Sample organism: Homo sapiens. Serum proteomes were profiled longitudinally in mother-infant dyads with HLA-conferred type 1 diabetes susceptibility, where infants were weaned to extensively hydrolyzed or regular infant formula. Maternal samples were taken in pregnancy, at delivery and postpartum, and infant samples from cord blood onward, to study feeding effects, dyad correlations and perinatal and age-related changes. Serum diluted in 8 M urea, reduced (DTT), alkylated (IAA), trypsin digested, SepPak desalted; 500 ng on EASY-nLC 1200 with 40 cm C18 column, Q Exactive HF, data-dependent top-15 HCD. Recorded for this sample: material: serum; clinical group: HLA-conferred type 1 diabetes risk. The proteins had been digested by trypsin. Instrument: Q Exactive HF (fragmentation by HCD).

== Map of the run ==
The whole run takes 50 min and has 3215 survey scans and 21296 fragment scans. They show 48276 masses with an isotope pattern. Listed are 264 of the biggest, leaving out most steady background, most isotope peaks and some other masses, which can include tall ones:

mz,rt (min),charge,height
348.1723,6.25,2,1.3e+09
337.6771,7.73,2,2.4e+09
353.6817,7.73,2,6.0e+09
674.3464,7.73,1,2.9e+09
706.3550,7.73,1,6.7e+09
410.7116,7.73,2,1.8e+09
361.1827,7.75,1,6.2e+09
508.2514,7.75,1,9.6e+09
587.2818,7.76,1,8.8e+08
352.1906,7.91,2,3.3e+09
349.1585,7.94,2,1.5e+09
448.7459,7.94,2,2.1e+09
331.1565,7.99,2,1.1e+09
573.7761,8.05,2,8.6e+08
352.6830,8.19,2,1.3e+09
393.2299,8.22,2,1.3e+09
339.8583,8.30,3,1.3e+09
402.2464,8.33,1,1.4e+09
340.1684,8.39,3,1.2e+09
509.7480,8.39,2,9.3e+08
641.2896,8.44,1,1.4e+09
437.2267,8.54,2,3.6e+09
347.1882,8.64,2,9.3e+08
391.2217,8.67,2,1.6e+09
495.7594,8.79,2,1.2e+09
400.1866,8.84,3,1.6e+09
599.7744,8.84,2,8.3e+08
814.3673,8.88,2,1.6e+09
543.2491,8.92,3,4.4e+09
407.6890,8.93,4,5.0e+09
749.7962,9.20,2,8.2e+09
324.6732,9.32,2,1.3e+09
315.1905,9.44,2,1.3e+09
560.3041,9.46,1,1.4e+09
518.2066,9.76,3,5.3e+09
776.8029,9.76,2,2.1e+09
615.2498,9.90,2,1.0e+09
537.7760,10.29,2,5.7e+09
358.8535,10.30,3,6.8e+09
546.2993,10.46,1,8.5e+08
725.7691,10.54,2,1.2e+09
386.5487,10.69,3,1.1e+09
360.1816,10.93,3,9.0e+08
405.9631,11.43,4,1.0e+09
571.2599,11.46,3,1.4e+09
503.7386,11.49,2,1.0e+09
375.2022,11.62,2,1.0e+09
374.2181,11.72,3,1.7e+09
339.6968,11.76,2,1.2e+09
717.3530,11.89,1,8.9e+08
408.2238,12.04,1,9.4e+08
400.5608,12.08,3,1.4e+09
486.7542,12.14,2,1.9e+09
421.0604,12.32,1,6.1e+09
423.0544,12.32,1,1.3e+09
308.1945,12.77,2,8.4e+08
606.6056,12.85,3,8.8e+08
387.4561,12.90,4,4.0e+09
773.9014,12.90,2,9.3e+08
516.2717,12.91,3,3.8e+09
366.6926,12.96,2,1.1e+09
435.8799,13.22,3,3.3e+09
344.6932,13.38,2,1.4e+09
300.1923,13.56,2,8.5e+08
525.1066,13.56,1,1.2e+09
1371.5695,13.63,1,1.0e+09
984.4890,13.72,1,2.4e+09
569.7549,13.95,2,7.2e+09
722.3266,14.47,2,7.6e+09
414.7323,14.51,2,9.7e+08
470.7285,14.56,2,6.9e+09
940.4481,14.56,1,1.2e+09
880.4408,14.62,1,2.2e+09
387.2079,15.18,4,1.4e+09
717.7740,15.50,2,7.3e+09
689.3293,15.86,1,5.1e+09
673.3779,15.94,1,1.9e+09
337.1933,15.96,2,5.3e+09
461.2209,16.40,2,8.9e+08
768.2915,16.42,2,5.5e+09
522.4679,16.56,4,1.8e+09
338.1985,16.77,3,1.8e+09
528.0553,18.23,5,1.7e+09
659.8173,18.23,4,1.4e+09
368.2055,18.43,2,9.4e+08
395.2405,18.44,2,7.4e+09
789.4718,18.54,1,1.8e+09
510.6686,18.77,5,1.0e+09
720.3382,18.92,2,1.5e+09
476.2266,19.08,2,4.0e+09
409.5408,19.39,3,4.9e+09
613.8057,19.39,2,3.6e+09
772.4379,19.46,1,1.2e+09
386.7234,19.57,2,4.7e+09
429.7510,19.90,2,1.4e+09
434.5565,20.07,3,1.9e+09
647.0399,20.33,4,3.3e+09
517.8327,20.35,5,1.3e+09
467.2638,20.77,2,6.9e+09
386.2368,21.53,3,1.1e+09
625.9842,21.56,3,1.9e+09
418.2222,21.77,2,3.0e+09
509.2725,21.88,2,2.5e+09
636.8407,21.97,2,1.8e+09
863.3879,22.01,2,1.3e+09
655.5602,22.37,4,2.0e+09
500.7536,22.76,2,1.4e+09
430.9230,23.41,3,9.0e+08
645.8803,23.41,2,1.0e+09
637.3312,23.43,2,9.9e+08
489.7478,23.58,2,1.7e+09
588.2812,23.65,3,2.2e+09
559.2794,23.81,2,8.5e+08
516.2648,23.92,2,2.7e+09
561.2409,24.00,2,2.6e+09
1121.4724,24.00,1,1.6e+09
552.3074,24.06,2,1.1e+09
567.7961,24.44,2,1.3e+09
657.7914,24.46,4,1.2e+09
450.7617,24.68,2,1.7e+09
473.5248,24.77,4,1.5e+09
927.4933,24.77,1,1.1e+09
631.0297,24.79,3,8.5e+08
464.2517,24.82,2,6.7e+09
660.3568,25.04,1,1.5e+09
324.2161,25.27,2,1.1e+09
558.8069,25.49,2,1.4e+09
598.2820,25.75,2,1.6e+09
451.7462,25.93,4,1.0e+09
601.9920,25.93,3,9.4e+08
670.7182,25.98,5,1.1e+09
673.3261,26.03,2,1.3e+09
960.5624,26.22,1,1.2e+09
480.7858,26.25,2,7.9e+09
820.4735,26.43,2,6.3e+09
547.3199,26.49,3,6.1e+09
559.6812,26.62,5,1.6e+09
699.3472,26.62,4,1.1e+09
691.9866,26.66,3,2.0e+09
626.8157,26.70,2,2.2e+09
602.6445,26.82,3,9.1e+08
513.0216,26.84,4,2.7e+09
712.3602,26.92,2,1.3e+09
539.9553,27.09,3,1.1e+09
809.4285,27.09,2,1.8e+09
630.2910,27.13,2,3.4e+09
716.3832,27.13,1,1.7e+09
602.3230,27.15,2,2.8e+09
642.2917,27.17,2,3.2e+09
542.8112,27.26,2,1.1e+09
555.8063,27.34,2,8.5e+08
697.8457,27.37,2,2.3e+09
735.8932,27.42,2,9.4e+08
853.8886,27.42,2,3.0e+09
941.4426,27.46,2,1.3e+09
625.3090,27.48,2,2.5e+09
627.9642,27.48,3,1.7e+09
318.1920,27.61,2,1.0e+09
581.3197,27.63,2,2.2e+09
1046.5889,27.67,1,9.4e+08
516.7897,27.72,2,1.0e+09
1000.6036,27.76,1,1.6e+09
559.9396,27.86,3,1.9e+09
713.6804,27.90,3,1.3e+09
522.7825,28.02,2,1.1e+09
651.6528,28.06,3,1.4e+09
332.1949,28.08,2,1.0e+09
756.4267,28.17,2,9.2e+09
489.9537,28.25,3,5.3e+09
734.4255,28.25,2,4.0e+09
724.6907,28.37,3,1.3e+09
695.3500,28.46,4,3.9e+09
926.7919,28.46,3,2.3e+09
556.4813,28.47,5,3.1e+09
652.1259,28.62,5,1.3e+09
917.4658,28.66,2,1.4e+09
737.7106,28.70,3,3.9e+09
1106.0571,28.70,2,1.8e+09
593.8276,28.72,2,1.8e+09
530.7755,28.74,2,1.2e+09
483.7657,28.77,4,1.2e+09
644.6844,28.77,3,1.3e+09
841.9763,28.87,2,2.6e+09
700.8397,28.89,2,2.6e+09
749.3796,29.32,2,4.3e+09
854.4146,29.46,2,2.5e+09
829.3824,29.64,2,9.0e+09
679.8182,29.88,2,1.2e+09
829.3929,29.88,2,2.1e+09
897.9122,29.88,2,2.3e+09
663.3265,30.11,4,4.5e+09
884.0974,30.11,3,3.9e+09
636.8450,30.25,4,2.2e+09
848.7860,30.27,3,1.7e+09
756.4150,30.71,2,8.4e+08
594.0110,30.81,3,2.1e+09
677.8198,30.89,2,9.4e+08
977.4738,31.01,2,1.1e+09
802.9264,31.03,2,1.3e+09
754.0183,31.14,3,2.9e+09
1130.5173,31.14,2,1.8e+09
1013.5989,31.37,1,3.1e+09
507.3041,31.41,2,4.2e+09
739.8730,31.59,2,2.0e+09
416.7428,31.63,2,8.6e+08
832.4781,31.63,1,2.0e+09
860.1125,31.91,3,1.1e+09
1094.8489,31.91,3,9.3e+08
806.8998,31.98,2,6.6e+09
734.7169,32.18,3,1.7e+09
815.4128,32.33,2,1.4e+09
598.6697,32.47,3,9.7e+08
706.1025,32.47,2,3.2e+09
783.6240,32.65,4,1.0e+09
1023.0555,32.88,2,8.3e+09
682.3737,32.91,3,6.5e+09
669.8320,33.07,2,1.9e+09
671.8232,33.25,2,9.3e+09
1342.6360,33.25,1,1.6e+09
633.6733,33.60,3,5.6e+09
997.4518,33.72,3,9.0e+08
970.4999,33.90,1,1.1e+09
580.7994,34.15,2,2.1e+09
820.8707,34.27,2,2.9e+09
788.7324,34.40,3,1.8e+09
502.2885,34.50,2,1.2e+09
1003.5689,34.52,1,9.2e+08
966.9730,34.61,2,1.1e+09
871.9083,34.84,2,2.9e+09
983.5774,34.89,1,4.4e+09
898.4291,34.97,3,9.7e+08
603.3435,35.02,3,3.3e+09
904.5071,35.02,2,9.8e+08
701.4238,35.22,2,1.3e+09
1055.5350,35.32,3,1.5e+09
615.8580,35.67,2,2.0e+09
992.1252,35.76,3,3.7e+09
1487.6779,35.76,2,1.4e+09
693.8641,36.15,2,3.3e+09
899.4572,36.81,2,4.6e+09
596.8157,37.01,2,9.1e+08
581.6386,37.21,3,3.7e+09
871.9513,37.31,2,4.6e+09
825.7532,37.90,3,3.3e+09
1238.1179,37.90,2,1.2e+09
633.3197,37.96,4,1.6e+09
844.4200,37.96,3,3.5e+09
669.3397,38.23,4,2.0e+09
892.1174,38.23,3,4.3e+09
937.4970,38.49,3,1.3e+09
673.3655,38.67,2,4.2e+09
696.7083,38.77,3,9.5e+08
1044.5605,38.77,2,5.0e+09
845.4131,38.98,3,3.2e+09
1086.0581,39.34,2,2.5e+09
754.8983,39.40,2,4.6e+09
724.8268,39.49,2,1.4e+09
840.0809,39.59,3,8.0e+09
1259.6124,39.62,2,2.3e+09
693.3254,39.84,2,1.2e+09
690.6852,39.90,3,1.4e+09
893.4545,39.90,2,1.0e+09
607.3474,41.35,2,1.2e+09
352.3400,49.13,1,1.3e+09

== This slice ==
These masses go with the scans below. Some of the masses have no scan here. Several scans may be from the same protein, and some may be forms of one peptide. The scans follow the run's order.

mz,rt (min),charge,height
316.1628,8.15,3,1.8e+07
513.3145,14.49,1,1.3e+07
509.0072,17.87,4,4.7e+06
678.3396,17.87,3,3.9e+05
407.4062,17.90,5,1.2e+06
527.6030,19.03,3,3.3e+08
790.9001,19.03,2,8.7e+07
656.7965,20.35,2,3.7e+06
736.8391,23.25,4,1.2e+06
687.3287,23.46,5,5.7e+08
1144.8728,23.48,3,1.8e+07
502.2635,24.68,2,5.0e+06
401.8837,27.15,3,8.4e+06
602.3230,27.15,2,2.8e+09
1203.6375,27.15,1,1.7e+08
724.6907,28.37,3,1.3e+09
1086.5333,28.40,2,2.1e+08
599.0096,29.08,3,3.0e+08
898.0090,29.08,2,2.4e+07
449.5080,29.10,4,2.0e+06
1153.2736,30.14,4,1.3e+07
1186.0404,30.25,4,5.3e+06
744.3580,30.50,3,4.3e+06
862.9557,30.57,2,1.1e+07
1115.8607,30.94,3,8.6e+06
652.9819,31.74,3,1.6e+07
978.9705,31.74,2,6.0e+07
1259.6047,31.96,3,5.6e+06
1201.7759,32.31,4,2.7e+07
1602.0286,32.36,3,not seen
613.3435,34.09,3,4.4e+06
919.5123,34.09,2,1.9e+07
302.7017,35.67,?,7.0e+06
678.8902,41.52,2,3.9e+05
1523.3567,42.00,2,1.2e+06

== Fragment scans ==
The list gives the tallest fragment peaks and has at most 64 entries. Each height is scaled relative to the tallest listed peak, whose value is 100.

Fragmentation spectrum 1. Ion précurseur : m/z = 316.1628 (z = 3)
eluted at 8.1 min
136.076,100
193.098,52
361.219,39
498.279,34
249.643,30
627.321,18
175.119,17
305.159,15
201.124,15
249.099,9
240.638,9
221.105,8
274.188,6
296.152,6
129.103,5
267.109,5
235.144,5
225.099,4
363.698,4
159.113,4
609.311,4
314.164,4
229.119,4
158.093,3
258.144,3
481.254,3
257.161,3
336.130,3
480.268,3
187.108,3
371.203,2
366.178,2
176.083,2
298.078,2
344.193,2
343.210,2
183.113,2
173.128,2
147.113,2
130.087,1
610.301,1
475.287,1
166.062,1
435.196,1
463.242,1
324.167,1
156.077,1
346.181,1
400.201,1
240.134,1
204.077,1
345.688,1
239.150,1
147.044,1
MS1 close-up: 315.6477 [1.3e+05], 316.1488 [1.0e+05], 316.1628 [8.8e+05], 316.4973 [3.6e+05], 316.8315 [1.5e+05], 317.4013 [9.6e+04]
Fragment assignments: [(136.076, "immonium Y"), (158.093, "y1-17"), (159.113, "internal SV-28"), (175.119, "y1"), (187.108, "internal SV"), (193.098, "a2"), (201.124, "internal VE-28"), (225.099, "internal HS"), (229.119, "internal VE"), (240.638, "y4-18(2+)"), (249.099, "internal EH-18"), (249.643, "y4(2+)"), (257.161, "y2-17"), (267.109, "internal EH"), (274.188, "y2"), (305.159, "y5-18(2+)"), (314.164, "y5(2+)"), (324.167, "internal HSV"), (343.210, "y3-18"), (344.193, "y3-17"), (361.219, "y3"), (363.698, "y6(2+)"), (366.178, "internal VEH"), (480.268, "y4-18"), (481.254, "y4-17"), (498.279, "y4"), (609.311, "y5-18"), (627.321, "y5")]
Putative peptide: GYVEHSVR
Chance of being right: 99%

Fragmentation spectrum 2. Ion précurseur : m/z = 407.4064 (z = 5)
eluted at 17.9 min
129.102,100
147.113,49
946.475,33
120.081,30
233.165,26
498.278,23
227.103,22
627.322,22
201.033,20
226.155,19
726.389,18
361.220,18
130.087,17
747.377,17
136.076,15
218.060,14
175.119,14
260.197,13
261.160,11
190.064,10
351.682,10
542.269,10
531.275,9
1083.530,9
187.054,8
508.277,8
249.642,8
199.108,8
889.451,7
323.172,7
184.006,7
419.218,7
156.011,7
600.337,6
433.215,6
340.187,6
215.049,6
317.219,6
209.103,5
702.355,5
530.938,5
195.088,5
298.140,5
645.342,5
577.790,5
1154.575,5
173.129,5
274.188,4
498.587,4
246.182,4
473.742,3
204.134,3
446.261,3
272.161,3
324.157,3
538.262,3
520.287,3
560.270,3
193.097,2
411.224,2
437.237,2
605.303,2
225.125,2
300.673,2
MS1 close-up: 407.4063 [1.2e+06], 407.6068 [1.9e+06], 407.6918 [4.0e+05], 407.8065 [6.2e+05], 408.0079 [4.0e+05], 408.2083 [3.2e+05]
Relative to scan 1, the neutral mass is about 1086.53 Da heavier. Recurring here: scan 1's y1, y2, y3, y4, y4(2+) and y5.
Fragment assignments: [(136.076, "immonium Y"), (175.119, "y1"), (190.064, "a2"), (218.060, "b2"), (249.642, "y4(2+)"), (274.188, "y2"), (324.157, "internal PPE"), (340.187, "internal PEI"), (361.220, "y3"), (411.224, "internal PEIA"), (437.237, "internal PPEI"), (473.742, "y8(2+)"), (498.278, "y4"), (498.587, "y13(3+)"), (508.277, "internal PPEIA"), (530.938, "y14(3+)"), (531.275, "y14(3+) M+1"), (542.269, "y9(2+)"), (577.790, "y10(2+)"), (605.303, "internal PEIAHG"), (627.322, "y5"), (726.389, "y6"), (747.377, "y13(2+)"), (889.451, "y7"), (946.475, "y8"), (1083.530, "y9"), (1154.575, "y10")]
Putative peptide: GC(cam)PKPPEIAHGYVEHSVR
Chance of being right: 99%

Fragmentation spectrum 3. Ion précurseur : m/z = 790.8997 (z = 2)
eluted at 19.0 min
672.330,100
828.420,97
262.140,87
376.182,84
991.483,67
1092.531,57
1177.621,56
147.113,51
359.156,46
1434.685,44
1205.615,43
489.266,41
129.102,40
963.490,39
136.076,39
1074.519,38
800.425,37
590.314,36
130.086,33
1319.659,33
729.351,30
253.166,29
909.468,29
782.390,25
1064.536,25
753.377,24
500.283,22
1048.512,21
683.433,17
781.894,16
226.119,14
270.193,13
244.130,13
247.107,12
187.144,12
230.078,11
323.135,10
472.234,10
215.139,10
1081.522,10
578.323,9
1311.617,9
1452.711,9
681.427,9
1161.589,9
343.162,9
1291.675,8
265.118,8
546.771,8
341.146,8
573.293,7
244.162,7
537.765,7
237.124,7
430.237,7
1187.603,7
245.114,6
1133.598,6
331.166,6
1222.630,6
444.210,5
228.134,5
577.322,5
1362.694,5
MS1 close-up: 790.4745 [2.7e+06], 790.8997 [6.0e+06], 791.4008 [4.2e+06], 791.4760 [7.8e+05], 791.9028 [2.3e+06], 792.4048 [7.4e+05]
Fragment assignments: [(129.102, "y1-18"), (130.086, "y1-17"), (136.076, "immonium Y"), (147.113, "y1"), (187.144, "internal TL-28"), (215.139, "internal TL"), (228.134, "internal LN"), (230.078, "internal ND"), (237.124, "internal YT-28"), (244.130, "y2-18"), (245.114, "y2-17"), (247.107, "internal YT-18"), (253.166, "b2-17"), (262.140, "y2"), (265.118, "internal YT"), (270.193, "b2"), (343.162, "internal LND"), (359.156, "y3-17"), (376.182, "y3"), (444.210, "internal TLND"), (489.266, "y4"), (500.283, "b4"), (537.765, "b10-18(2+)"), (546.771, "b10(2+)"), (573.293, "y5-17"), (590.314, "y5"), (672.330, "b6"), (729.351, "b7"), (753.377, "y6"), (781.894, "precursor-18(2+)"), (782.390, "precursor-17(2+)"), (800.425, "a8"), (828.420, "b8"), (909.468, "y8"), (963.490, "a9"), (991.483, "b9"), (1064.536, "a10"), (1074.519, "b10-18"), (1081.522, "y10"), (1092.531, "b10"), (1177.621, "a11"), (1187.603, "b11-18"), (1205.615, "b11"), (1311.617, "y12"), (1319.659, "b12"), (1434.685, "b13")]
Putative peptide: LRTEGDGVYTLNDK
Chance of being right: 99%

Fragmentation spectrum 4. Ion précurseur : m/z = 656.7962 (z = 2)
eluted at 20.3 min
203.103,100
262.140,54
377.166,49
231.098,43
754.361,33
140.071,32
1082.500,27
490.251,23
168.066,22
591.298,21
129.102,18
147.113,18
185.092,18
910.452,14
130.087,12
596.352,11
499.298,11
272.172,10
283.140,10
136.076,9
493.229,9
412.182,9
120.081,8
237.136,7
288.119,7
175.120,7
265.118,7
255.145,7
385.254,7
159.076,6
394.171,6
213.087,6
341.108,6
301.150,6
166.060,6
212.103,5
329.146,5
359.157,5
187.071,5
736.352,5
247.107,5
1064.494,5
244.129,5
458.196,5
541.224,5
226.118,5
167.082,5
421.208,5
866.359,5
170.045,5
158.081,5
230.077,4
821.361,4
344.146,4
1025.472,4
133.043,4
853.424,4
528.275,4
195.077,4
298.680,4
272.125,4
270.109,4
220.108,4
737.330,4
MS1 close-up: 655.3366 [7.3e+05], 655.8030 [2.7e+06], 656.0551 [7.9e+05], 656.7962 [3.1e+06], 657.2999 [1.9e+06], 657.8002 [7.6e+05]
Fragment assignments: [(129.102, "y1-18"), (130.087, "y1-17"), (136.076, "immonium Y"), (147.113, "y1"), (159.076, "internal EG-28"), (187.071, "internal EG"), (203.103, "a2"), (213.087, "b2-18"), (230.077, "internal GDG"), (231.098, "b2"), (244.129, "y2-18"), (247.107, "internal YT-18"), (262.140, "y2"), (265.118, "internal YT"), (270.109, "b3-18"), (272.125, "internal DGV"), (288.119, "b3"), (329.146, "internal GDGV"), (344.146, "internal LN(deam)D"), (359.157, "y3-18"), (377.166, "y3"), (421.208, "internal GVYT"), (490.251, "y4"), (493.229, "internal YTLN(deam)"), (541.224, "b6-18"), (591.298, "y5"), (736.352, "y6-18"), (737.330, "y6-17"), (754.361, "y6"), (853.424, "y7"), (910.452, "y8"), (1025.472, "y9"), (1064.494, "y10-18"), (1082.500, "y10")]
Putative peptide: TEGDGVYTLN(deam)DK
Chance of being right: 99%

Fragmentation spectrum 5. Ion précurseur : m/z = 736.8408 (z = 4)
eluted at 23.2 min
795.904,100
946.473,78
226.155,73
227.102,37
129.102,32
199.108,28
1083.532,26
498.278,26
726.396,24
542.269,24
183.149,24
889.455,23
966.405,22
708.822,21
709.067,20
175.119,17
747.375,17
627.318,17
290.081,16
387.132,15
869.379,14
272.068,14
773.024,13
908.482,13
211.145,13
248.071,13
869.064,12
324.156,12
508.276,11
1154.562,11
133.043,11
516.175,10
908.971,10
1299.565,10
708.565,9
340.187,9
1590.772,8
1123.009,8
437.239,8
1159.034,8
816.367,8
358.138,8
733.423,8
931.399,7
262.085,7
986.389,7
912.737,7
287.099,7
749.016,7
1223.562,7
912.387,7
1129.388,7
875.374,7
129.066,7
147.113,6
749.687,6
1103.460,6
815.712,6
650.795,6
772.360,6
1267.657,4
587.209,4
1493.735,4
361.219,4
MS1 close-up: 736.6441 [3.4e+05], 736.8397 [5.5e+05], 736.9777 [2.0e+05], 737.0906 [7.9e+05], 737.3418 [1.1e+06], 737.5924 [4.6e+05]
Fragment assignments: [(133.043, "immonium C(cam)"), (175.119, "y1"), (183.149, "a2"), (199.108, "internal PE-28"), (211.145, "b2"), (226.155, "internal PK"), (227.102, "internal PE"), (262.085, "internal EC(cam)-28"), (272.068, "internal EC(cam)-18"), (290.081, "internal EC(cam)"), (324.156, "internal PPE"), (340.187, "b3"), (361.219, "y3"), (387.132, "internal PEC(cam)"), (437.239, "internal PPEI"), (498.278, "y4"), (508.276, "internal PPEIA"), (516.175, "internal PEC(cam)E"), (542.269, "y9(2+)"), (587.209, "internal PEC(cam)EA"), (627.318, "y5"), (708.565, "y25(4+)"), (708.822, "y25(4+) M+1"), (709.067, "y25(4+) M+2"), (726.396, "y6"), (747.375, "y13(2+)"), (749.016, "y20(3+)"), (795.904, "y14(2+)"), (815.712, "y22(3+)"), (816.367, "b22(3+)"), (869.064, "y23(3+)"), (889.455, "y7"), (908.482, "y16(2+)"), (931.399, "b17(2+)"), (946.473, "y8"), (1083.532, "y9"), (1123.009, "y20(2+)"), (1129.388, "b10"), (1154.562, "y10"), (1267.657, "y11"), (1493.735, "y13"), (1590.772, "y14")]
Putative peptide: LPEC(cam)EADD(-h2o)GC(cam)PKPPEIAHGYVEHSVR
Chance of being right: 40%
Alternative assignments: LPEC(cam)EAD(-h2o)DGC(cam)PKPPEIAHGYVEHSVR (40%); LPEC(cam)E(-h2o)ADDGC(cam)PKPPEIAHGYVEHSVR (5%)
The doubt is over which residue is modified.

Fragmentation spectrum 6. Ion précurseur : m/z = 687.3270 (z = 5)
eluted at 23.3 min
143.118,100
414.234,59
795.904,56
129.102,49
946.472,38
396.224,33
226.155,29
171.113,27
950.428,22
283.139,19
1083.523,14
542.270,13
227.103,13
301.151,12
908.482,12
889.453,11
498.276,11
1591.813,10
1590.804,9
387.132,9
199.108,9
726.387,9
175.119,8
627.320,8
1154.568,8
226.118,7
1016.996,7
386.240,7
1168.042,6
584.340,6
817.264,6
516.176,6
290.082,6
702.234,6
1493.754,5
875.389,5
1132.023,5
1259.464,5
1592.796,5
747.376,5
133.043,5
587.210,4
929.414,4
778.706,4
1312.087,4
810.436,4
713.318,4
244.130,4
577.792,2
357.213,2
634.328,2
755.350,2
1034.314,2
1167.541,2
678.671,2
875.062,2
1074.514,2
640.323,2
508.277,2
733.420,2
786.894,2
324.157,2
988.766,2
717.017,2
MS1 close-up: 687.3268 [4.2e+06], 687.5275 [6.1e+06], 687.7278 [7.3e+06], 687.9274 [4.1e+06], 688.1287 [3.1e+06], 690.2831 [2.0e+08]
Against scan 2, this peptide measures about 1399.60 Da heavier. The peaks in common include that scan's y6, y7, y8, y9, y9(2+), y10, y10(2+) and y13(2+).
Fragment assignments: [(133.043, "immonium C(cam)"), (143.118, "a2"), (171.113, "b2"), (175.119, "y1"), (199.108, "internal PE-28"), (226.155, "internal PK"), (227.103, "internal PE"), (244.130, "internal DK"), (290.082, "internal EC(cam)"), (301.151, "internal GDK"), (324.157, "internal PPE"), (357.213, "internal DKL"), (387.132, "internal PEC(cam)"), (414.234, "internal GDKL"), (498.276, "y4"), (508.277, "internal PPEIA"), (516.176, "internal PEC(cam)E"), (542.270, "y9(2+)"), (577.792, "y10(2+)"), (584.340, "b6"), (587.210, "internal PEC(cam)EA"), (627.320, "y5"), (634.328, "y11(2+)"), (702.234, "internal PEC(cam)EAD"), (726.387, "y6"), (747.376, "y13(2+)"), (778.706, "y21(3+)"), (786.894, "y14-18(2+)"), (795.904, "y14(2+)"), (810.436, "b8"), (875.062, "y23(3+)"), (875.389, "y23(3+) M+1"), (889.453, "y7"), (908.482, "y16(2+)"), (946.472, "y8"), (950.428, "y25(3+)"), (1016.996, "y18(2+)"), (1074.514, "y19(2+)"), (1083.523, "y9"), (1132.023, "y20(2+)"), (1154.568, "y10"), (1167.541, "y21(2+)"), (1312.087, "y23(2+)"), (1493.754, "y13"), (1590.804, "y14"), (1591.813, "y14 M+1")]
Putative peptide: AVGDKLPEC(cam)EADDGC(cam)PKPPEIAHGYVEHSVR
Chance of being right: 99%

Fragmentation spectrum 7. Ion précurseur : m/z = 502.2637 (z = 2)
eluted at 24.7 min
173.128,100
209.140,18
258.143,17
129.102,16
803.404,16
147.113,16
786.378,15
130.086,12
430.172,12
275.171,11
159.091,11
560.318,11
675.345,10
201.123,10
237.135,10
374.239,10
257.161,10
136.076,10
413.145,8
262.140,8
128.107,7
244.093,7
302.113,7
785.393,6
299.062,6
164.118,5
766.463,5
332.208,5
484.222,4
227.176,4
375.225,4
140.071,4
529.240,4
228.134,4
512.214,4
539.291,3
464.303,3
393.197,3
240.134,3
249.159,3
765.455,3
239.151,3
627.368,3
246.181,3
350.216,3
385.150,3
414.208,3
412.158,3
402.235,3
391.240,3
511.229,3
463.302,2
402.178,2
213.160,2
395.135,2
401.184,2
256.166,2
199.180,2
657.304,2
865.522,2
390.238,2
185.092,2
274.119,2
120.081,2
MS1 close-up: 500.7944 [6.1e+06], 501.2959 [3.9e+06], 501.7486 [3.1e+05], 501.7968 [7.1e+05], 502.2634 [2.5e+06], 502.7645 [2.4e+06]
Fragment assignments: [(129.102, "y1-18"), (130.086, "y1-17"), (147.113, "y1"), (159.091, "immonium W"), (173.128, "a2"), (201.123, "b2"), (228.134, "internal VQ"), (244.093, "internal QD"), (257.161, "y2-18"), (258.143, "y2-17"), (274.119, "internal DW-28"), (275.171, "y2"), (302.113, "internal DW"), (374.239, "y3"), (393.197, "y6-18(2+)"), (401.184, "internal DWV"), (430.172, "internal QDW"), (529.240, "internal QDWV"), (560.318, "y4"), (675.345, "y5"), (785.393, "y6-18"), (786.378, "y6-17"), (803.404, "y6")]
Putative peptide: SIQDWVQK
Chance of being right: 99%

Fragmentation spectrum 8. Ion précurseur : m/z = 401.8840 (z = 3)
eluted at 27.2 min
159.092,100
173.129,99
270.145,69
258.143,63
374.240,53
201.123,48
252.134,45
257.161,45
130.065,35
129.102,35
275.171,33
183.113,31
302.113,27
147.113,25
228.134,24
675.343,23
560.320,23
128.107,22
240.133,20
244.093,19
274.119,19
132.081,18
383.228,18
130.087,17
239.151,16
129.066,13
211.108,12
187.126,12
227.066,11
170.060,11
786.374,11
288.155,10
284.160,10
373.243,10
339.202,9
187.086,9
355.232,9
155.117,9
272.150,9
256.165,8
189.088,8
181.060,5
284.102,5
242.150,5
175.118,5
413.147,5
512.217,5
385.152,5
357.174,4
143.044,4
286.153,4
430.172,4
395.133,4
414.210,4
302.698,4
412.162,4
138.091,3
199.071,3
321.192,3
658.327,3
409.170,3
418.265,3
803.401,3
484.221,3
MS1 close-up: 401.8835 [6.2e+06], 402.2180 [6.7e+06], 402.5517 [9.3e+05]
Relative to scan 7, the neutral mass is about 200.12 Da heavier. Recurring here: scan 7's y1, y2, y3, y4, y5 and y6.
Fragment assignments: [(129.102, "y1-18"), (130.087, "y1-17"), (138.091, "y2(2+)"), (147.113, "y1"), (159.092, "immonium W"), (173.129, "a2"), (183.113, "b2-18"), (189.088, "internal TS"), (201.123, "b2"), (228.134, "internal VQ"), (242.150, "internal IQ"), (244.093, "internal QD"), (257.161, "y2-18"), (258.143, "y2-17"), (270.145, "b3-18"), (272.150, "y4-17(2+)"), (274.119, "internal DW-28"), (275.171, "y2"), (286.153, "internal WV"), (288.155, "b3"), (302.113, "internal DW"), (357.174, "internal IQD"), (374.240, "y3"), (383.228, "b4-18"), (414.210, "internal WVQ"), (430.172, "internal QDW"), (560.320, "y4"), (675.343, "y5"), (786.374, "y6-17"), (803.401, "y6")]
Putative peptide: VTSIQDWVQK
Chance of being right: 99%

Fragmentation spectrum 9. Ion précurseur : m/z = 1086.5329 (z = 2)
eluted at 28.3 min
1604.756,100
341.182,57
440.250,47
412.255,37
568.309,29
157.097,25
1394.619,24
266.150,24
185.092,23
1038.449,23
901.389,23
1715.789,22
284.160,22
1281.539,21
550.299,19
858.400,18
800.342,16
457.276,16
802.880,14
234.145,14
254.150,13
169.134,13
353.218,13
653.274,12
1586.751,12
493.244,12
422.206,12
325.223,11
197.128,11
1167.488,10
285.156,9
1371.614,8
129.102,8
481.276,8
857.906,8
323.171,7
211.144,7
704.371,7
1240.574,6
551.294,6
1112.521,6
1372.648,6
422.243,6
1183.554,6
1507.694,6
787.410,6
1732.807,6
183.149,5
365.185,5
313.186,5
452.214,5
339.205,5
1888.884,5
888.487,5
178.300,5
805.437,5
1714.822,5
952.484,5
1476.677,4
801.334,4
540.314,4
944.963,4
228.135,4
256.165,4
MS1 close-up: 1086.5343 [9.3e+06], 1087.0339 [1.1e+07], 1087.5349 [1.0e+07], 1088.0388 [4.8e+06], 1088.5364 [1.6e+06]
Fragment assignments: [(129.102, "y1-18"), (157.097, "a2"), (169.134, "internal PV-28"), (183.149, "internal PI-28"), (185.092, "b2"), (197.128, "internal PV"), (211.144, "internal PI"), (228.135, "internal VQ"), (234.145, "y2"), (254.150, "internal PVG"), (256.165, "a3"), (266.150, "b3-18"), (284.160, "b3"), (285.156, "internal GVQ"), (313.186, "a4"), (323.171, "b4-18"), (339.205, "internal QPI"), (341.182, "b4"), (353.218, "internal PVGV"), (365.185, "y3"), (412.255, "a5"), (422.206, "y4"), (422.243, "b5-18"), (440.250, "b5"), (481.276, "internal PVGVQ"), (493.244, "y5"), (540.314, "a6"), (550.299, "b6-18"), (568.309, "b6"), (653.274, "y6"), (704.371, "internal PILNEH"), (800.342, "y7"), (802.880, "y14(2+)"), (857.906, "y15-18(2+)"), (858.400, "y15-17(2+)"), (901.389, "y8"), (944.963, "y17(2+)"), (1038.449, "y9"), (1167.488, "y10"), (1281.539, "y11"), (1394.619, "y12"), (1507.694, "y13"), (1586.751, "y14-18"), (1604.756, "y14"), (1715.789, "y15-17"), (1732.807, "y15")]
Putative peptide: SPVGVQPILNEHTFC(cam)AGMSK
Chance of being right: 99%

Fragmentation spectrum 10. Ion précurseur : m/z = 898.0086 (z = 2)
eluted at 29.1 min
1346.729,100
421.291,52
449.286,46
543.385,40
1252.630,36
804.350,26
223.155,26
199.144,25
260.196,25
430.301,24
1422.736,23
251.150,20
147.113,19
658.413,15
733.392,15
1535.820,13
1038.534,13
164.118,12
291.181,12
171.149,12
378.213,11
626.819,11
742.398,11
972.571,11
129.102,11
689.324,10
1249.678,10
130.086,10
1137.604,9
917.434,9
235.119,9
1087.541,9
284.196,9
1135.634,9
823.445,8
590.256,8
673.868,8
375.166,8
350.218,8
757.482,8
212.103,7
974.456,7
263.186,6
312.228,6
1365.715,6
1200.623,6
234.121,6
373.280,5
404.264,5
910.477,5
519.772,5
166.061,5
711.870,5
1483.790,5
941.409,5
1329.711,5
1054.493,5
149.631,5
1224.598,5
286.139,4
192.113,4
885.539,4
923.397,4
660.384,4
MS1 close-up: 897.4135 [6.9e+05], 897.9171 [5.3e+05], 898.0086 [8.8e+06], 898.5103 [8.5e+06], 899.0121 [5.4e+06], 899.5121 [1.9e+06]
Fragment assignments: [(129.102, "y1-18"), (130.086, "y1-17"), (147.113, "y1"), (171.149, "a2"), (199.144, "b2"), (212.103, "internal PN"), (223.155, "internal LH-28"), (235.119, "internal HP"), (251.150, "internal LH"), (260.196, "y2"), (284.196, "internal IGL"), (286.139, "internal DIG"), (312.228, "b3"), (350.218, "internal VLH"), (373.280, "y3"), (375.166, "internal PNY"), (421.291, "a4"), (430.301, "y4"), (449.286, "b4"), (519.772, "b9(2+)"), (543.385, "y5"), (590.256, "internal PNYSQ"), (626.819, "b11(2+)"), (658.413, "y6"), (660.384, "b6"), (673.868, "y12(2+)"), (689.324, "internal PNYSQV"), (711.870, "b13(2+)"), (733.392, "y13-18(2+)"), (742.398, "y13(2+)"), (757.482, "y7"), (823.445, "b7"), (885.539, "y8"), (910.477, "b8"), (972.571, "y9"), (1038.534, "b9"), (1135.634, "y10"), (1137.604, "b10"), (1249.678, "y11"), (1252.630, "b11"), (1329.711, "y12-17"), (1346.729, "y12"), (1365.715, "b12"), (1422.736, "b13"), (1483.790, "y13"), (1535.820, "b14")]
Putative peptide: VVLHPNYSQVDIGLIK
Chance of being right: 99%

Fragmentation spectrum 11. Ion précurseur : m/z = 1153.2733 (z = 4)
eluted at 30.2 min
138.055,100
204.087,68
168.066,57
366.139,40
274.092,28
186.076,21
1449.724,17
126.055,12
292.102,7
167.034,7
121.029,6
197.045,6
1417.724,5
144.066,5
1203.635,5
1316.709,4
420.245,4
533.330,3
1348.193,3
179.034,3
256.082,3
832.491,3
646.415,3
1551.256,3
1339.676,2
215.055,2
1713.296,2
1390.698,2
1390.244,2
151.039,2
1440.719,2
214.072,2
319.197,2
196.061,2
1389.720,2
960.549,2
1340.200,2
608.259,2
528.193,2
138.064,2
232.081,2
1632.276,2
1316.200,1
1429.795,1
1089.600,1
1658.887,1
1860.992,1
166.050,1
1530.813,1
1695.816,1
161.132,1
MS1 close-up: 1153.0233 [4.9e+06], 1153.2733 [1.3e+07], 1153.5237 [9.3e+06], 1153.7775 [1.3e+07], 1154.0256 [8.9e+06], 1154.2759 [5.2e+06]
Fragment assignments: [(138.055, "oxonium HexNAc fragment"), (144.066, "oxonium HexNAc fragment"), (168.066, "oxonium HexNAc-2H2O"), (186.076, "oxonium HexNAc-H2O"), (204.087, "oxonium HexNAc"), (274.092, "oxonium NeuAc-H2O"), (292.102, "oxonium NeuAc"), (319.197, "y3"), (366.139, "oxonium HexHexNAc"), (420.245, "y4"), (528.193, "oxonium Hex2HexNAc"), (533.330, "y5"), (608.259, "b5"), (646.415, "y6"), (832.491, "y7"), (960.549, "y8"), (1089.600, "y9"), (1203.635, "y10"), (1316.709, "y11"), (1348.193, "Y0(2+)"), (1429.795, "y12"), (1449.724, "Y1(2+)"), (1551.256, "Y2(2+)"), (1658.887, "y15"), (1860.992, "y17")]
Putative peptide: M(ox)VSHHN(HexNAc4Hex5NeuAc1)LTTGATLINEQWLLTTAK picked at isotope +1
Chance of being right: 90%

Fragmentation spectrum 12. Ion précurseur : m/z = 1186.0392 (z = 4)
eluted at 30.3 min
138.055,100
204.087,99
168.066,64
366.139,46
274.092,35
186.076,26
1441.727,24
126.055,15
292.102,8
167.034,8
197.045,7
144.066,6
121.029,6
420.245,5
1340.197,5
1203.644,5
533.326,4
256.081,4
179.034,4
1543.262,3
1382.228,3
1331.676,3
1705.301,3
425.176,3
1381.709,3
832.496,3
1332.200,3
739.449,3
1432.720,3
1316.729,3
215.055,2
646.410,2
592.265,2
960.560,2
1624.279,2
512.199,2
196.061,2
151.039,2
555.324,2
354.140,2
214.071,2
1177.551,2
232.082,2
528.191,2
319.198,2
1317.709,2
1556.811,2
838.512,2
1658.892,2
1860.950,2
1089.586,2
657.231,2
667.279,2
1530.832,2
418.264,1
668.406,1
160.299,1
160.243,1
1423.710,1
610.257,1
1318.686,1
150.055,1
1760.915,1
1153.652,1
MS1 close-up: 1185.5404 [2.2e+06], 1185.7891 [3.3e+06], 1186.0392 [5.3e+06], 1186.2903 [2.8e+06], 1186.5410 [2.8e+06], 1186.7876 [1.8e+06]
Fragment assignments: [(138.055, "oxonium HexNAc fragment"), (144.066, "oxonium HexNAc fragment"), (168.066, "oxonium HexNAc-2H2O"), (186.076, "oxonium HexNAc-H2O"), (204.087, "oxonium HexNAc"), (274.092, "oxonium NeuAc-H2O"), (292.102, "oxonium NeuAc"), (319.198, "y3"), (366.139, "oxonium HexHexNAc"), (420.245, "y4"), (512.199, "oxonium HexHexNAcFuc"), (528.191, "oxonium Hex2HexNAc"), (533.326, "y5"), (592.265, "b5"), (646.410, "y6"), (657.231, "oxonium HexHexNAcNeuAc"), (832.496, "y7"), (960.560, "y8"), (1089.586, "y9"), (1203.644, "y10"), (1316.729, "y11"), (1340.197, "Y0(2+)"), (1441.727, "Y1(2+)"), (1530.832, "y13"), (1543.262, "Y2(2+)"), (1624.279, "Y3(2+)"), (1658.892, "y15"), (1705.301, "Y4(2+)")]
Putative peptide: MVSHHN(HexNAc4Hex5Fuc1NeuAc1)LTTGATLINEQWLLTTAK picked at isotope +2
Chance of being right: 90%

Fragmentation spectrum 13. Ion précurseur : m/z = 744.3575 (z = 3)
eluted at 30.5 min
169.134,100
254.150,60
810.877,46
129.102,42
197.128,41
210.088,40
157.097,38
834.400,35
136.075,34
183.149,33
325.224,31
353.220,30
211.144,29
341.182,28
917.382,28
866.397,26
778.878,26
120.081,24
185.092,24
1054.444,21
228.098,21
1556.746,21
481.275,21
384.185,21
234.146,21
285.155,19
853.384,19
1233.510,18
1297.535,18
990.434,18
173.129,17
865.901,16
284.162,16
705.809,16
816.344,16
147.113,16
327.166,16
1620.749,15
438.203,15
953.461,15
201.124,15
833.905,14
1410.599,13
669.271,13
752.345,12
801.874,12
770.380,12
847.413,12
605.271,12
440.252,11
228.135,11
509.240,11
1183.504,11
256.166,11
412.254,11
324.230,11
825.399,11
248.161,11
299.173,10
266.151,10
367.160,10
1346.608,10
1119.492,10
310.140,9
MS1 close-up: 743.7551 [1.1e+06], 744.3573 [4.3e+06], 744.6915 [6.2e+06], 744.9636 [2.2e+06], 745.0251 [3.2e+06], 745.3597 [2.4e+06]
Fragment assignments: [(120.081, "immonium F"), (129.102, "y1-18"), (147.113, "y1"), (210.088, "b2-18"), (228.098, "b2"), (234.146, "y2"), (254.150, "internal PVG"), (256.166, "internal VGV"), (285.155, "internal GVQ"), (299.173, "a3"), (324.230, "internal PIL"), (327.166, "b3"), (353.220, "internal PVGV"), (384.185, "b4"), (438.203, "y4"), (481.275, "internal PVGVQ"), (509.240, "y5"), (605.271, "y6-64"), (669.271, "y6"), (705.809, "y12(2+)"), (752.345, "y7-64"), (778.878, "y14-64(2+)"), (801.874, "y14-18(2+)"), (810.877, "y14(2+)"), (816.344, "y7"), (853.384, "y8-64"), (865.901, "y15-18(2+)"), (866.397, "y15-17(2+)"), (917.382, "y8"), (1054.444, "y9"), (1119.492, "y10-64"), (1183.504, "y10"), (1297.535, "y11"), (1410.599, "y12"), (1556.746, "y14-64"), (1620.749, "y14")]
Putative peptide: (carb)-SPVGVQPILNEHTFC(cam)AGM(ox)SK
Chance of being right: 80%

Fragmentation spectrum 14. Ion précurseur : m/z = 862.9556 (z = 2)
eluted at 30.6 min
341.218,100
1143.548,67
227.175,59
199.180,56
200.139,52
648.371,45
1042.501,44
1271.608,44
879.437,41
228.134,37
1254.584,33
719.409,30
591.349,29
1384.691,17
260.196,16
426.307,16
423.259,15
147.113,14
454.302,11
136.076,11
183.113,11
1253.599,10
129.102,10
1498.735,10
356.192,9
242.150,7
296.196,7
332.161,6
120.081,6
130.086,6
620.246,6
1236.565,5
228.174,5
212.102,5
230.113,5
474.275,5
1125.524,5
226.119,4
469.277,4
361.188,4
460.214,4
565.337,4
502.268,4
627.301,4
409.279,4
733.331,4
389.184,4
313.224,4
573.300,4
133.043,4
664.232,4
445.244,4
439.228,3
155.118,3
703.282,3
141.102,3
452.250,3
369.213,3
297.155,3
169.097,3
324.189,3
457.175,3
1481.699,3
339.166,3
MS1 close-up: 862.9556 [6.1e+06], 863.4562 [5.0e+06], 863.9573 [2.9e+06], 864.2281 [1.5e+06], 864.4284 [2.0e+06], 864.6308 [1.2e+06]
Fragment assignments: [(129.102, "y1-18"), (130.086, "y1-17"), (133.043, "immonium C(cam)"), (136.076, "immonium Y"), (141.102, "internal PA-28"), (147.113, "y1"), (169.097, "internal PA"), (199.180, "a2"), (200.139, "internal LN-28"), (212.102, "internal QT-18"), (226.119, "internal AGP"), (227.175, "b2"), (228.134, "internal LN"), (230.113, "internal QT"), (242.150, "internal IQ"), (260.196, "y2"), (297.155, "internal AGPA"), (313.224, "a3"), (324.189, "b3-17"), (332.161, "internal PAY"), (341.218, "b3"), (356.192, "internal NIQ"), (389.184, "internal GPAY"), (423.259, "y3"), (426.307, "a4"), (445.244, "internal PAYL"), (454.302, "b4"), (469.277, "internal LNIQ"), (565.337, "b5-17"), (591.349, "y5"), (627.301, "y11-18(2+)"), (648.371, "y6"), (719.409, "y7"), (879.437, "y8"), (1042.501, "y9"), (1143.548, "y10"), (1253.599, "y11-18"), (1254.584, "y11-17"), (1271.608, "y11"), (1384.691, "y12"), (1481.699, "y13-17"), (1498.735, "y13")]
Putative peptide: LLNIQTYC(cam)AGPAYLK
Chance of being right: 99%

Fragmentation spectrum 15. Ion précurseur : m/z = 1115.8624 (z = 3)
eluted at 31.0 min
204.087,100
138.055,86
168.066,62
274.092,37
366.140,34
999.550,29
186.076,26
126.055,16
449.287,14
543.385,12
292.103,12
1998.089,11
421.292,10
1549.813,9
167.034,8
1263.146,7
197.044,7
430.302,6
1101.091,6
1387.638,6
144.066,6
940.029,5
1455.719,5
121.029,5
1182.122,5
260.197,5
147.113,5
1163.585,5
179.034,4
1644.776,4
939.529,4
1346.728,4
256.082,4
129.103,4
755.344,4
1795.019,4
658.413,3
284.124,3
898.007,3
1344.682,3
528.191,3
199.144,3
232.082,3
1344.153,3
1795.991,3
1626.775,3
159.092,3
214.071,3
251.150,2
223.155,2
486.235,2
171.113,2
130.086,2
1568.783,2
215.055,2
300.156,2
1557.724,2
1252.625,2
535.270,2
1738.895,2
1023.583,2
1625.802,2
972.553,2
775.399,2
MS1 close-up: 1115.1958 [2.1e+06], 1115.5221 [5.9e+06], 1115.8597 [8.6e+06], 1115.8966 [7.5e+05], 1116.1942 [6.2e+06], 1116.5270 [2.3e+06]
Fragment assignments: [(129.103, "y1-18"), (130.086, "y1-17"), (138.055, "oxonium HexNAc fragment"), (144.066, "oxonium HexNAc fragment"), (147.113, "y1"), (168.066, "oxonium HexNAc-2H2O"), (171.113, "internal IG"), (186.076, "oxonium HexNAc-H2O"), (199.144, "b2"), (204.087, "oxonium HexNAc"), (223.155, "internal LH-28"), (251.150, "internal LH"), (260.197, "y2"), (274.092, "oxonium NeuAc-H2O"), (292.103, "oxonium NeuAc"), (366.140, "oxonium HexHexNAc"), (421.292, "a4"), (430.302, "y4"), (449.287, "b4"), (528.191, "oxonium Hex2HexNAc"), (543.385, "y5"), (658.413, "y6"), (898.007, "Y0(2+)"), (999.550, "Y1(2+)"), (1101.091, "Y2(2+)"), (1182.122, "Y3(2+)"), (1252.625, "b11"), (1263.146, "Y4(2+)"), (1346.728, "y12"), (1795.019, "Y0"), (1998.089, "Y1")]
Putative peptide: VVLHPN(HexNAc3Hex4NeuAc1)YSQVDIGLIK picked at isotope +2
Chance of being right: 90%

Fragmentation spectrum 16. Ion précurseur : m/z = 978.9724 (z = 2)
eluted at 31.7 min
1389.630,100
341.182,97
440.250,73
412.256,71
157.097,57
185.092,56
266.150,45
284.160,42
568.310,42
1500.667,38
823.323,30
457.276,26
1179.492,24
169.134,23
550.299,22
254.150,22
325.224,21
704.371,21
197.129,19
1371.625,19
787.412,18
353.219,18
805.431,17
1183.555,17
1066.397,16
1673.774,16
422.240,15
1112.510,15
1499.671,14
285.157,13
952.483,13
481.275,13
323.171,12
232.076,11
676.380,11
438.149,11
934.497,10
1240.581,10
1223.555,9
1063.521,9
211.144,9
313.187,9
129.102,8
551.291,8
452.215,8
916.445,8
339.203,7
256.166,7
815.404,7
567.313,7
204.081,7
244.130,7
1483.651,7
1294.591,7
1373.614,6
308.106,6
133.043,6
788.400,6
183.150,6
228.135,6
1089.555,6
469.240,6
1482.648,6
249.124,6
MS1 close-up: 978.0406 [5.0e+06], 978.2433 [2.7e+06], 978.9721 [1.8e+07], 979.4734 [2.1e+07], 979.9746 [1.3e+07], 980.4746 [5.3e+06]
Against scan 9, the neutral mass is about 215.12 Da lighter. Shared peaks include scan 9's b2, b3, b4, b5 and b6. Shifted by that mass: scan 9's y6 to 438.149 (y4 here), y9 to 823.323 (y7 here), y12 to 1179.492 (y10 here), y14 to 1389.630 (y12 here).
Fragment assignments: [(133.043, "immonium C(cam)"), (157.097, "a2"), (169.134, "internal PV-28"), (183.150, "internal PI-28"), (185.092, "b2"), (197.129, "internal PV"), (204.081, "internal C(cam)A-28"), (211.144, "internal PI"), (228.135, "internal VQ"), (232.076, "internal C(cam)A"), (249.124, "internal TF"), (254.150, "internal PVG"), (256.166, "a3"), (266.150, "b3-18"), (284.160, "b3"), (285.157, "internal GVQ"), (308.106, "internal FC(cam)"), (313.187, "a4"), (323.171, "b4-18"), (339.203, "internal QPI"), (341.182, "b4"), (353.219, "internal PVGV"), (412.256, "a5"), (422.240, "b5-18"), (438.149, "y4"), (440.250, "b5"), (481.275, "internal PVGVQ"), (550.299, "b6-18"), (567.313, "internal PILNE"), (568.310, "b6"), (704.371, "internal PILNEH"), (823.323, "y7"), (1179.492, "y10"), (1371.625, "y12-18"), (1389.630, "y12"), (1499.671, "y13-18"), (1500.667, "y13-17"), (1673.774, "y15")]
Putative peptide: SPVGVQPILNEHTFC(cam)AGM
Chance of being right: 99%

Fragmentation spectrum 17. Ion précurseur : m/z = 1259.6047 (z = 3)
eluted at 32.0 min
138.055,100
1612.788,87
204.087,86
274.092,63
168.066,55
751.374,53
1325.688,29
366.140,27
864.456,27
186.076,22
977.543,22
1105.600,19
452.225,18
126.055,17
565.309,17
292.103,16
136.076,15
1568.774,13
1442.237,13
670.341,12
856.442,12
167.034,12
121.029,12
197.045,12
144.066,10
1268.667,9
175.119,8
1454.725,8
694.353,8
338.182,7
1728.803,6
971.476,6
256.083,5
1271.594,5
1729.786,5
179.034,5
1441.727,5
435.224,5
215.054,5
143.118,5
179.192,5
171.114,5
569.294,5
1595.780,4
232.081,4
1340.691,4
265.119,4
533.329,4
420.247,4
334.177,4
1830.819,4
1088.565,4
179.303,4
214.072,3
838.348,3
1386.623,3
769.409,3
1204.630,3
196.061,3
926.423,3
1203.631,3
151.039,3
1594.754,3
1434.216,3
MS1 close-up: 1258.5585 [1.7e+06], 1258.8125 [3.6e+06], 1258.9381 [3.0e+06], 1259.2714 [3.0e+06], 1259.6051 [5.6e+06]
Fragment assignments: no assignments
Putative peptide: no reliable match

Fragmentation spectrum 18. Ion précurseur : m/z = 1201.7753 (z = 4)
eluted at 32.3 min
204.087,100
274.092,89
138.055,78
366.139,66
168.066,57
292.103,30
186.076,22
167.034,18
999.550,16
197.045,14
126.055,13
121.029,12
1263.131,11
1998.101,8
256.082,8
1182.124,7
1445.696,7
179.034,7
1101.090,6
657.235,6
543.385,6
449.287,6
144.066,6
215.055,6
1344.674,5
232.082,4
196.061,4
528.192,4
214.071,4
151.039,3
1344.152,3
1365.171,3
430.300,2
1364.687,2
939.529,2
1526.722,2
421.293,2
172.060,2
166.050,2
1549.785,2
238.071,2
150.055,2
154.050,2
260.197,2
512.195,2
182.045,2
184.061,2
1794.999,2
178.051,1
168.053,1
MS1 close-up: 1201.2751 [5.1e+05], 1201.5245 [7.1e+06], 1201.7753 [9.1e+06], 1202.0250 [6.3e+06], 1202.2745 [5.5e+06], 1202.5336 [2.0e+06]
Fragment assignments: [(138.055, "oxonium HexNAc fragment"), (144.066, "oxonium HexNAc fragment"), (168.066, "oxonium HexNAc-2H2O"), (186.076, "oxonium HexNAc-H2O"), (204.087, "oxonium HexNAc"), (260.197, "y2"), (274.092, "oxonium NeuAc-H2O"), (292.103, "oxonium NeuAc"), (366.139, "oxonium HexHexNAc"), (421.293, "a4"), (430.300, "y4"), (449.287, "b4"), (512.195, "oxonium HexHexNAcFuc"), (528.192, "oxonium Hex2HexNAc"), (543.385, "y5"), (657.235, "oxonium HexHexNAcNeuAc"), (999.550, "Y1(2+)"), (1101.090, "Y2(2+)"), (1182.124, "Y3(2+)"), (1263.131, "Y4(2+)"), (1344.152, "Y5(2+)"), (1794.999, "Y0"), (1998.101, "Y1")]
Putative peptide: VVLHPN(HexNAc5Hex6Fuc1NeuAc3)YSQVDIGLIK picked at isotope +2
Chance of being right: 90%

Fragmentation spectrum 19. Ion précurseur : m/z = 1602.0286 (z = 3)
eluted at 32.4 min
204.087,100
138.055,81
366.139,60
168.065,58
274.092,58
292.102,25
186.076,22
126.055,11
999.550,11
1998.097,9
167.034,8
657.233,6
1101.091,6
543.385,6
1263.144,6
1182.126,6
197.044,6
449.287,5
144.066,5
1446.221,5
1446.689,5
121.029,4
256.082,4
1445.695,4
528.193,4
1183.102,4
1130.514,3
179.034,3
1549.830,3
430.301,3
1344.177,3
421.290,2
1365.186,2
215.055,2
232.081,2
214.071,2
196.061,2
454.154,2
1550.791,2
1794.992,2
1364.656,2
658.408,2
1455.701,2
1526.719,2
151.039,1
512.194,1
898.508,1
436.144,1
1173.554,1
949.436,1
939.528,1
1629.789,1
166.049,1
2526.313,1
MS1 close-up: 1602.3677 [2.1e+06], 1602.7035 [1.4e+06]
Fragment assignments: [(138.055, "oxonium HexNAc fragment"), (144.066, "oxonium HexNAc fragment"), (168.065, "oxonium HexNAc-2H2O"), (186.076, "oxonium HexNAc-H2O"), (204.087, "oxonium HexNAc"), (274.092, "oxonium NeuAc-H2O"), (292.102, "oxonium NeuAc"), (366.139, "oxonium HexHexNAc"), (421.290, "a4"), (430.301, "y4"), (449.287, "b4"), (512.194, "oxonium HexHexNAcFuc"), (528.193, "oxonium Hex2HexNAc"), (543.385, "y5"), (657.233, "oxonium HexHexNAcNeuAc"), (658.408, "y6"), (999.550, "Y1(2+)"), (1101.091, "Y2(2+)"), (1182.126, "Y3(2+)"), (1263.144, "Y4(2+)"), (1344.177, "Y5(2+)"), (1794.992, "Y0"), (1998.097, "Y1")]
Putative peptide: VVLHPN(HexNAc5Hex6Fuc1NeuAc3)YSQVDIGLIK picked at isotope +2
Chance of being right: 90%

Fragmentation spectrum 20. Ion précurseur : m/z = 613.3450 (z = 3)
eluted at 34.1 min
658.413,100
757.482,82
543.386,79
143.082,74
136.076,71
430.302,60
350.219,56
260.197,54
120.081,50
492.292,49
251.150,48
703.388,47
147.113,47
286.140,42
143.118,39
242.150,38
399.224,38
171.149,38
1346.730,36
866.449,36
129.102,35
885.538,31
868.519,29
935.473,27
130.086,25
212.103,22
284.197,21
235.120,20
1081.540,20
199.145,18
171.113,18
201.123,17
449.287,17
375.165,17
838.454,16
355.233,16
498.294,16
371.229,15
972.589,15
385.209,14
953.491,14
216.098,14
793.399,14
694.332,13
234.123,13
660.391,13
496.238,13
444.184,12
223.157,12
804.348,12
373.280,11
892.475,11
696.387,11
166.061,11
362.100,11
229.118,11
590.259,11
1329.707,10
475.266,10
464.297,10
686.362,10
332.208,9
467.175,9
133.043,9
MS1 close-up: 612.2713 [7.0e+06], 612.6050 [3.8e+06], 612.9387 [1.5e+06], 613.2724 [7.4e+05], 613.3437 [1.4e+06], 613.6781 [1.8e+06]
Relative to scan 10, this peptide measures about 43.01 Da heavier. Shared peaks include scan 10's y2, y3, y4, y5, y6, y7, y8 and y12. Shifted by that mass: scan 10's b2 to 242.150, b3 to 355.233, b4 to 492.292, b6 to 703.388, b7 to 866.449.
Fragment assignments: [(129.102, "y1-18"), (130.086, "y1-17"), (136.076, "immonium Y"), (143.082, "b1"), (143.118, "internal IG-28"), (147.113, "y1"), (171.113, "internal IG"), (201.123, "internal DI-28"), (212.103, "internal PN"), (216.098, "internal SQ"), (223.157, "internal LH-28"), (229.118, "internal DI"), (235.120, "internal HP"), (242.150, "b2"), (251.150, "internal LH"), (260.197, "y2"), (284.197, "internal IGL"), (286.140, "internal DIG"), (350.219, "internal VLH"), (355.233, "b3"), (373.280, "y3"), (375.165, "internal PNY"), (385.209, "internal VDIG"), (399.224, "internal DIGL"), (430.302, "y4"), (464.297, "a4"), (492.292, "b4"), (543.386, "y5"), (590.259, "internal PNYSQ"), (658.413, "y6"), (686.362, "b6-17"), (703.388, "b6"), (757.482, "y7"), (838.454, "a7"), (866.449, "b7"), (868.519, "y8-17"), (885.538, "y8"), (935.473, "b8-18"), (953.491, "b8"), (1081.540, "b9"), (1329.707, "y12-17"), (1346.730, "y12")]
Putative peptide: (carb)-VVLHPNYSQVDIGLIK
Chance of being right: 90%

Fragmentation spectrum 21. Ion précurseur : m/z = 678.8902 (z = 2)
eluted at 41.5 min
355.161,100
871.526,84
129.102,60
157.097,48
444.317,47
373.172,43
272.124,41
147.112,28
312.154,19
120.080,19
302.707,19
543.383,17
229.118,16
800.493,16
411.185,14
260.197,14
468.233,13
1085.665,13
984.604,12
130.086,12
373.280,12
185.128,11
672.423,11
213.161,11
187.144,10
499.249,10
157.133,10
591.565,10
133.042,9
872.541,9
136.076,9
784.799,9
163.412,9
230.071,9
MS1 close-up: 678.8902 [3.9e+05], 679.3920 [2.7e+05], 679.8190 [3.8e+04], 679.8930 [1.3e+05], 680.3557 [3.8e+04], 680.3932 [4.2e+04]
Fragment assignments: [(129.102, "a1"), (130.086, "y1-17"), (147.112, "y1"), (157.097, "b1"), (157.133, "internal LA-28"), (185.128, "internal LA"), (229.118, "internal EV"), (260.197, "y2"), (272.124, "b2"), (355.161, "b3-18"), (373.172, "b3"), (373.280, "y3"), (444.317, "y4"), (543.383, "y5"), (672.423, "y6"), (800.493, "y7"), (871.526, "y8"), (984.604, "y9"), (1085.665, "y10")]
Putative peptide: (carb)-LDTLAQEVALLK
Chance of being right: 85%

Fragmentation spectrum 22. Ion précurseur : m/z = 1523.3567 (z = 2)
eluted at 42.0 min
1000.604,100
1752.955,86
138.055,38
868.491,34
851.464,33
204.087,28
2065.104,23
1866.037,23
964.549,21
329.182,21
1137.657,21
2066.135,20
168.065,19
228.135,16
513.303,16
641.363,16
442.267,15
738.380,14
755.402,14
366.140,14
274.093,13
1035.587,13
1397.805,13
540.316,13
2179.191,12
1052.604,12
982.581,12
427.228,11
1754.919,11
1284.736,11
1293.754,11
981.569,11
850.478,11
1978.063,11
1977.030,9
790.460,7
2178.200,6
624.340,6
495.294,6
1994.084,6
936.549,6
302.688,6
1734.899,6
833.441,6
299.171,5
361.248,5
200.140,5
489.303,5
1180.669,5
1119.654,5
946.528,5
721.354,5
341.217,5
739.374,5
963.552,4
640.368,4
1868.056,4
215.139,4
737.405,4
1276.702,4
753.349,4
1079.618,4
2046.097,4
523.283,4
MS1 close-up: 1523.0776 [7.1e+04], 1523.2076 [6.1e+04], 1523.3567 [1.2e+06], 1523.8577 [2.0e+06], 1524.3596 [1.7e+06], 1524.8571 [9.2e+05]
Fragment assignments: [(200.140, "internal LN-28"), (215.139, "b2"), (228.135, "internal LN"), (299.171, "internal NLA"), (329.182, "b3"), (341.217, "internal LNL"), (361.248, "y3"), (427.228, "internal NLAQ"), (442.267, "b4"), (489.303, "y4"), (495.294, "b5-18"), (513.303, "b5"), (624.340, "b6-17"), (640.368, "internal PLTSLQ"), (641.363, "b6"), (737.405, "b7-18"), (738.380, "b7-17"), (755.402, "b7"), (790.460, "y7"), (850.478, "b8-18"), (851.464, "b8-17"), (868.491, "b8"), (963.552, "b9-18"), (964.549, "b9-17"), (981.569, "b9"), (982.581, "y9-18"), (1000.604, "y9"), (1035.587, "b10-17"), (1052.604, "b10"), (1119.654, "y10-18"), (1137.657, "y10"), (1180.669, "b11"), (1284.736, "y11"), (1293.754, "b12"), (1397.805, "y12"), (1752.955, "y15"), (1866.037, "y16"), (1994.084, "y17"), (2046.097, "b18"), (2065.104, "y18"), (2178.200, "y19"), (2179.191, "y19 M+1")]
Putative peptide: TLNLAQNLLAQLPEELFHPLTSLQTLK
Chance of being right: 99%

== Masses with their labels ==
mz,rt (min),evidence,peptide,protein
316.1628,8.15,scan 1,GYVEHSVR,HP
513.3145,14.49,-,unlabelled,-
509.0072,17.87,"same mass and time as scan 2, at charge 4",GC(cam)PKPPEIAHGYVEHSVR,HP
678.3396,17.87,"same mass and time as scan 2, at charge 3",GC(cam)PKPPEIAHGYVEHSVR,HP
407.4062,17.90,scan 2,GC(cam)PKPPEIAHGYVEHSVR,HP
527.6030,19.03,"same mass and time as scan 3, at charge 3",LRTEGDGVYTLNDK,HP (or a close relative)
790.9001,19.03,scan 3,LRTEGDGVYTLNDK,HP (or a close relative)
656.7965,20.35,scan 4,TEGDGVYTLN(deam)DK,HP (or a close relative)
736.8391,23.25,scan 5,LPEC(cam)EADD(-h2o)GC(cam)PKPPEIAHGYVEHSVR (site uncertain),HP
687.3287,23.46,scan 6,AVGDKLPEC(cam)EADDGC(cam)PKPPEIAHGYVEHSVR,HP
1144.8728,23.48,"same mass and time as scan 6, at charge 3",AVGDKLPEC(cam)EADDGC(cam)PKPPEIAHGYVEHSVR,HP
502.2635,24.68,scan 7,SIQDWVQK,HP
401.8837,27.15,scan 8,VTSIQDWVQK,HP
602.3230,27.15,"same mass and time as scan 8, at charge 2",VTSIQDWVQK,HP
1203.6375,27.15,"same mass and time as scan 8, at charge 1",VTSIQDWVQK,HP
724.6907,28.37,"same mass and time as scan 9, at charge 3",SPVGVQPILNEHTFC(cam)AGMSK,HP
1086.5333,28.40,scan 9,SPVGVQPILNEHTFC(cam)AGMSK,HP
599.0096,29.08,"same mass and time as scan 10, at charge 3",VVLHPNYSQVDIGLIK,HP
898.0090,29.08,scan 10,VVLHPNYSQVDIGLIK,HP
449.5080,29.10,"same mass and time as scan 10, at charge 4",VVLHPNYSQVDIGLIK,HP
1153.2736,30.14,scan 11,M(ox)VSHHN(HexNAc4Hex5NeuAc1)LTTGATLINEQWLLTTAK picked at isotope +1,HP (or a close relative)
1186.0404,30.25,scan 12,MVSHHN(HexNAc4Hex5Fuc1NeuAc1)LTTGATLINEQWLLTTAK picked at isotope +2,HP (or a close relative)
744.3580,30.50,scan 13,(carb)-SPVGVQPILNEHTFC(cam)AGM(ox)SK (uncertain),"HP, if the peptide is right"
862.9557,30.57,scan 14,LLNIQTYC(cam)AGPAYLK,CPN2
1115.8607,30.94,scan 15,VVLHPN(HexNAc3Hex4NeuAc1)YSQVDIGLIK picked at isotope +2,HP
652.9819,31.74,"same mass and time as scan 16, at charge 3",SPVGVQPILNEHTFC(cam)AGM,HP
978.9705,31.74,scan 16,SPVGVQPILNEHTFC(cam)AGM,HP
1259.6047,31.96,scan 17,unlabelled,-
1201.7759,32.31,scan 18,VVLHPN(HexNAc5Hex6Fuc1NeuAc3)YSQVDIGLIK picked at isotope +2,HP
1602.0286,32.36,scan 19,VVLHPN(HexNAc5Hex6Fuc1NeuAc3)YSQVDIGLIK picked at isotope +2,HP
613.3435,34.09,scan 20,(carb)-VVLHPNYSQVDIGLIK,HP
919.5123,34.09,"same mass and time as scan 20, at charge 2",(carb)-VVLHPNYSQVDIGLIK,HP
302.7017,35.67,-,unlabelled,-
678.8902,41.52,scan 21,(carb)-LDTLAQEVALLK,CLEC3B
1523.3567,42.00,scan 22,TLNLAQNLLAQLPEELFHPLTSLQTLK,CPN2

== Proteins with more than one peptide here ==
- Scans 1, 2, 3, 4, 5, 6, 7, 8, 9, 10, 11, 12, 15, 16, 18, 19 and 20: 12 peptides of Haptoglobin (HP, P00738). These scans cover residues 32-49, 58-71, 78-108, 179-202, 236-251, 326-345 and 392-401 of its 406 residues. 3 of the peptides could also come from a close relative. Scan 13 may belong here too.
- Scans 14 and 22: 2 peptides of Carboxypeptidase N subunit 2 (CPN2, P22792). These scans cover residues 173-199 and 417-431 of its 545 residues.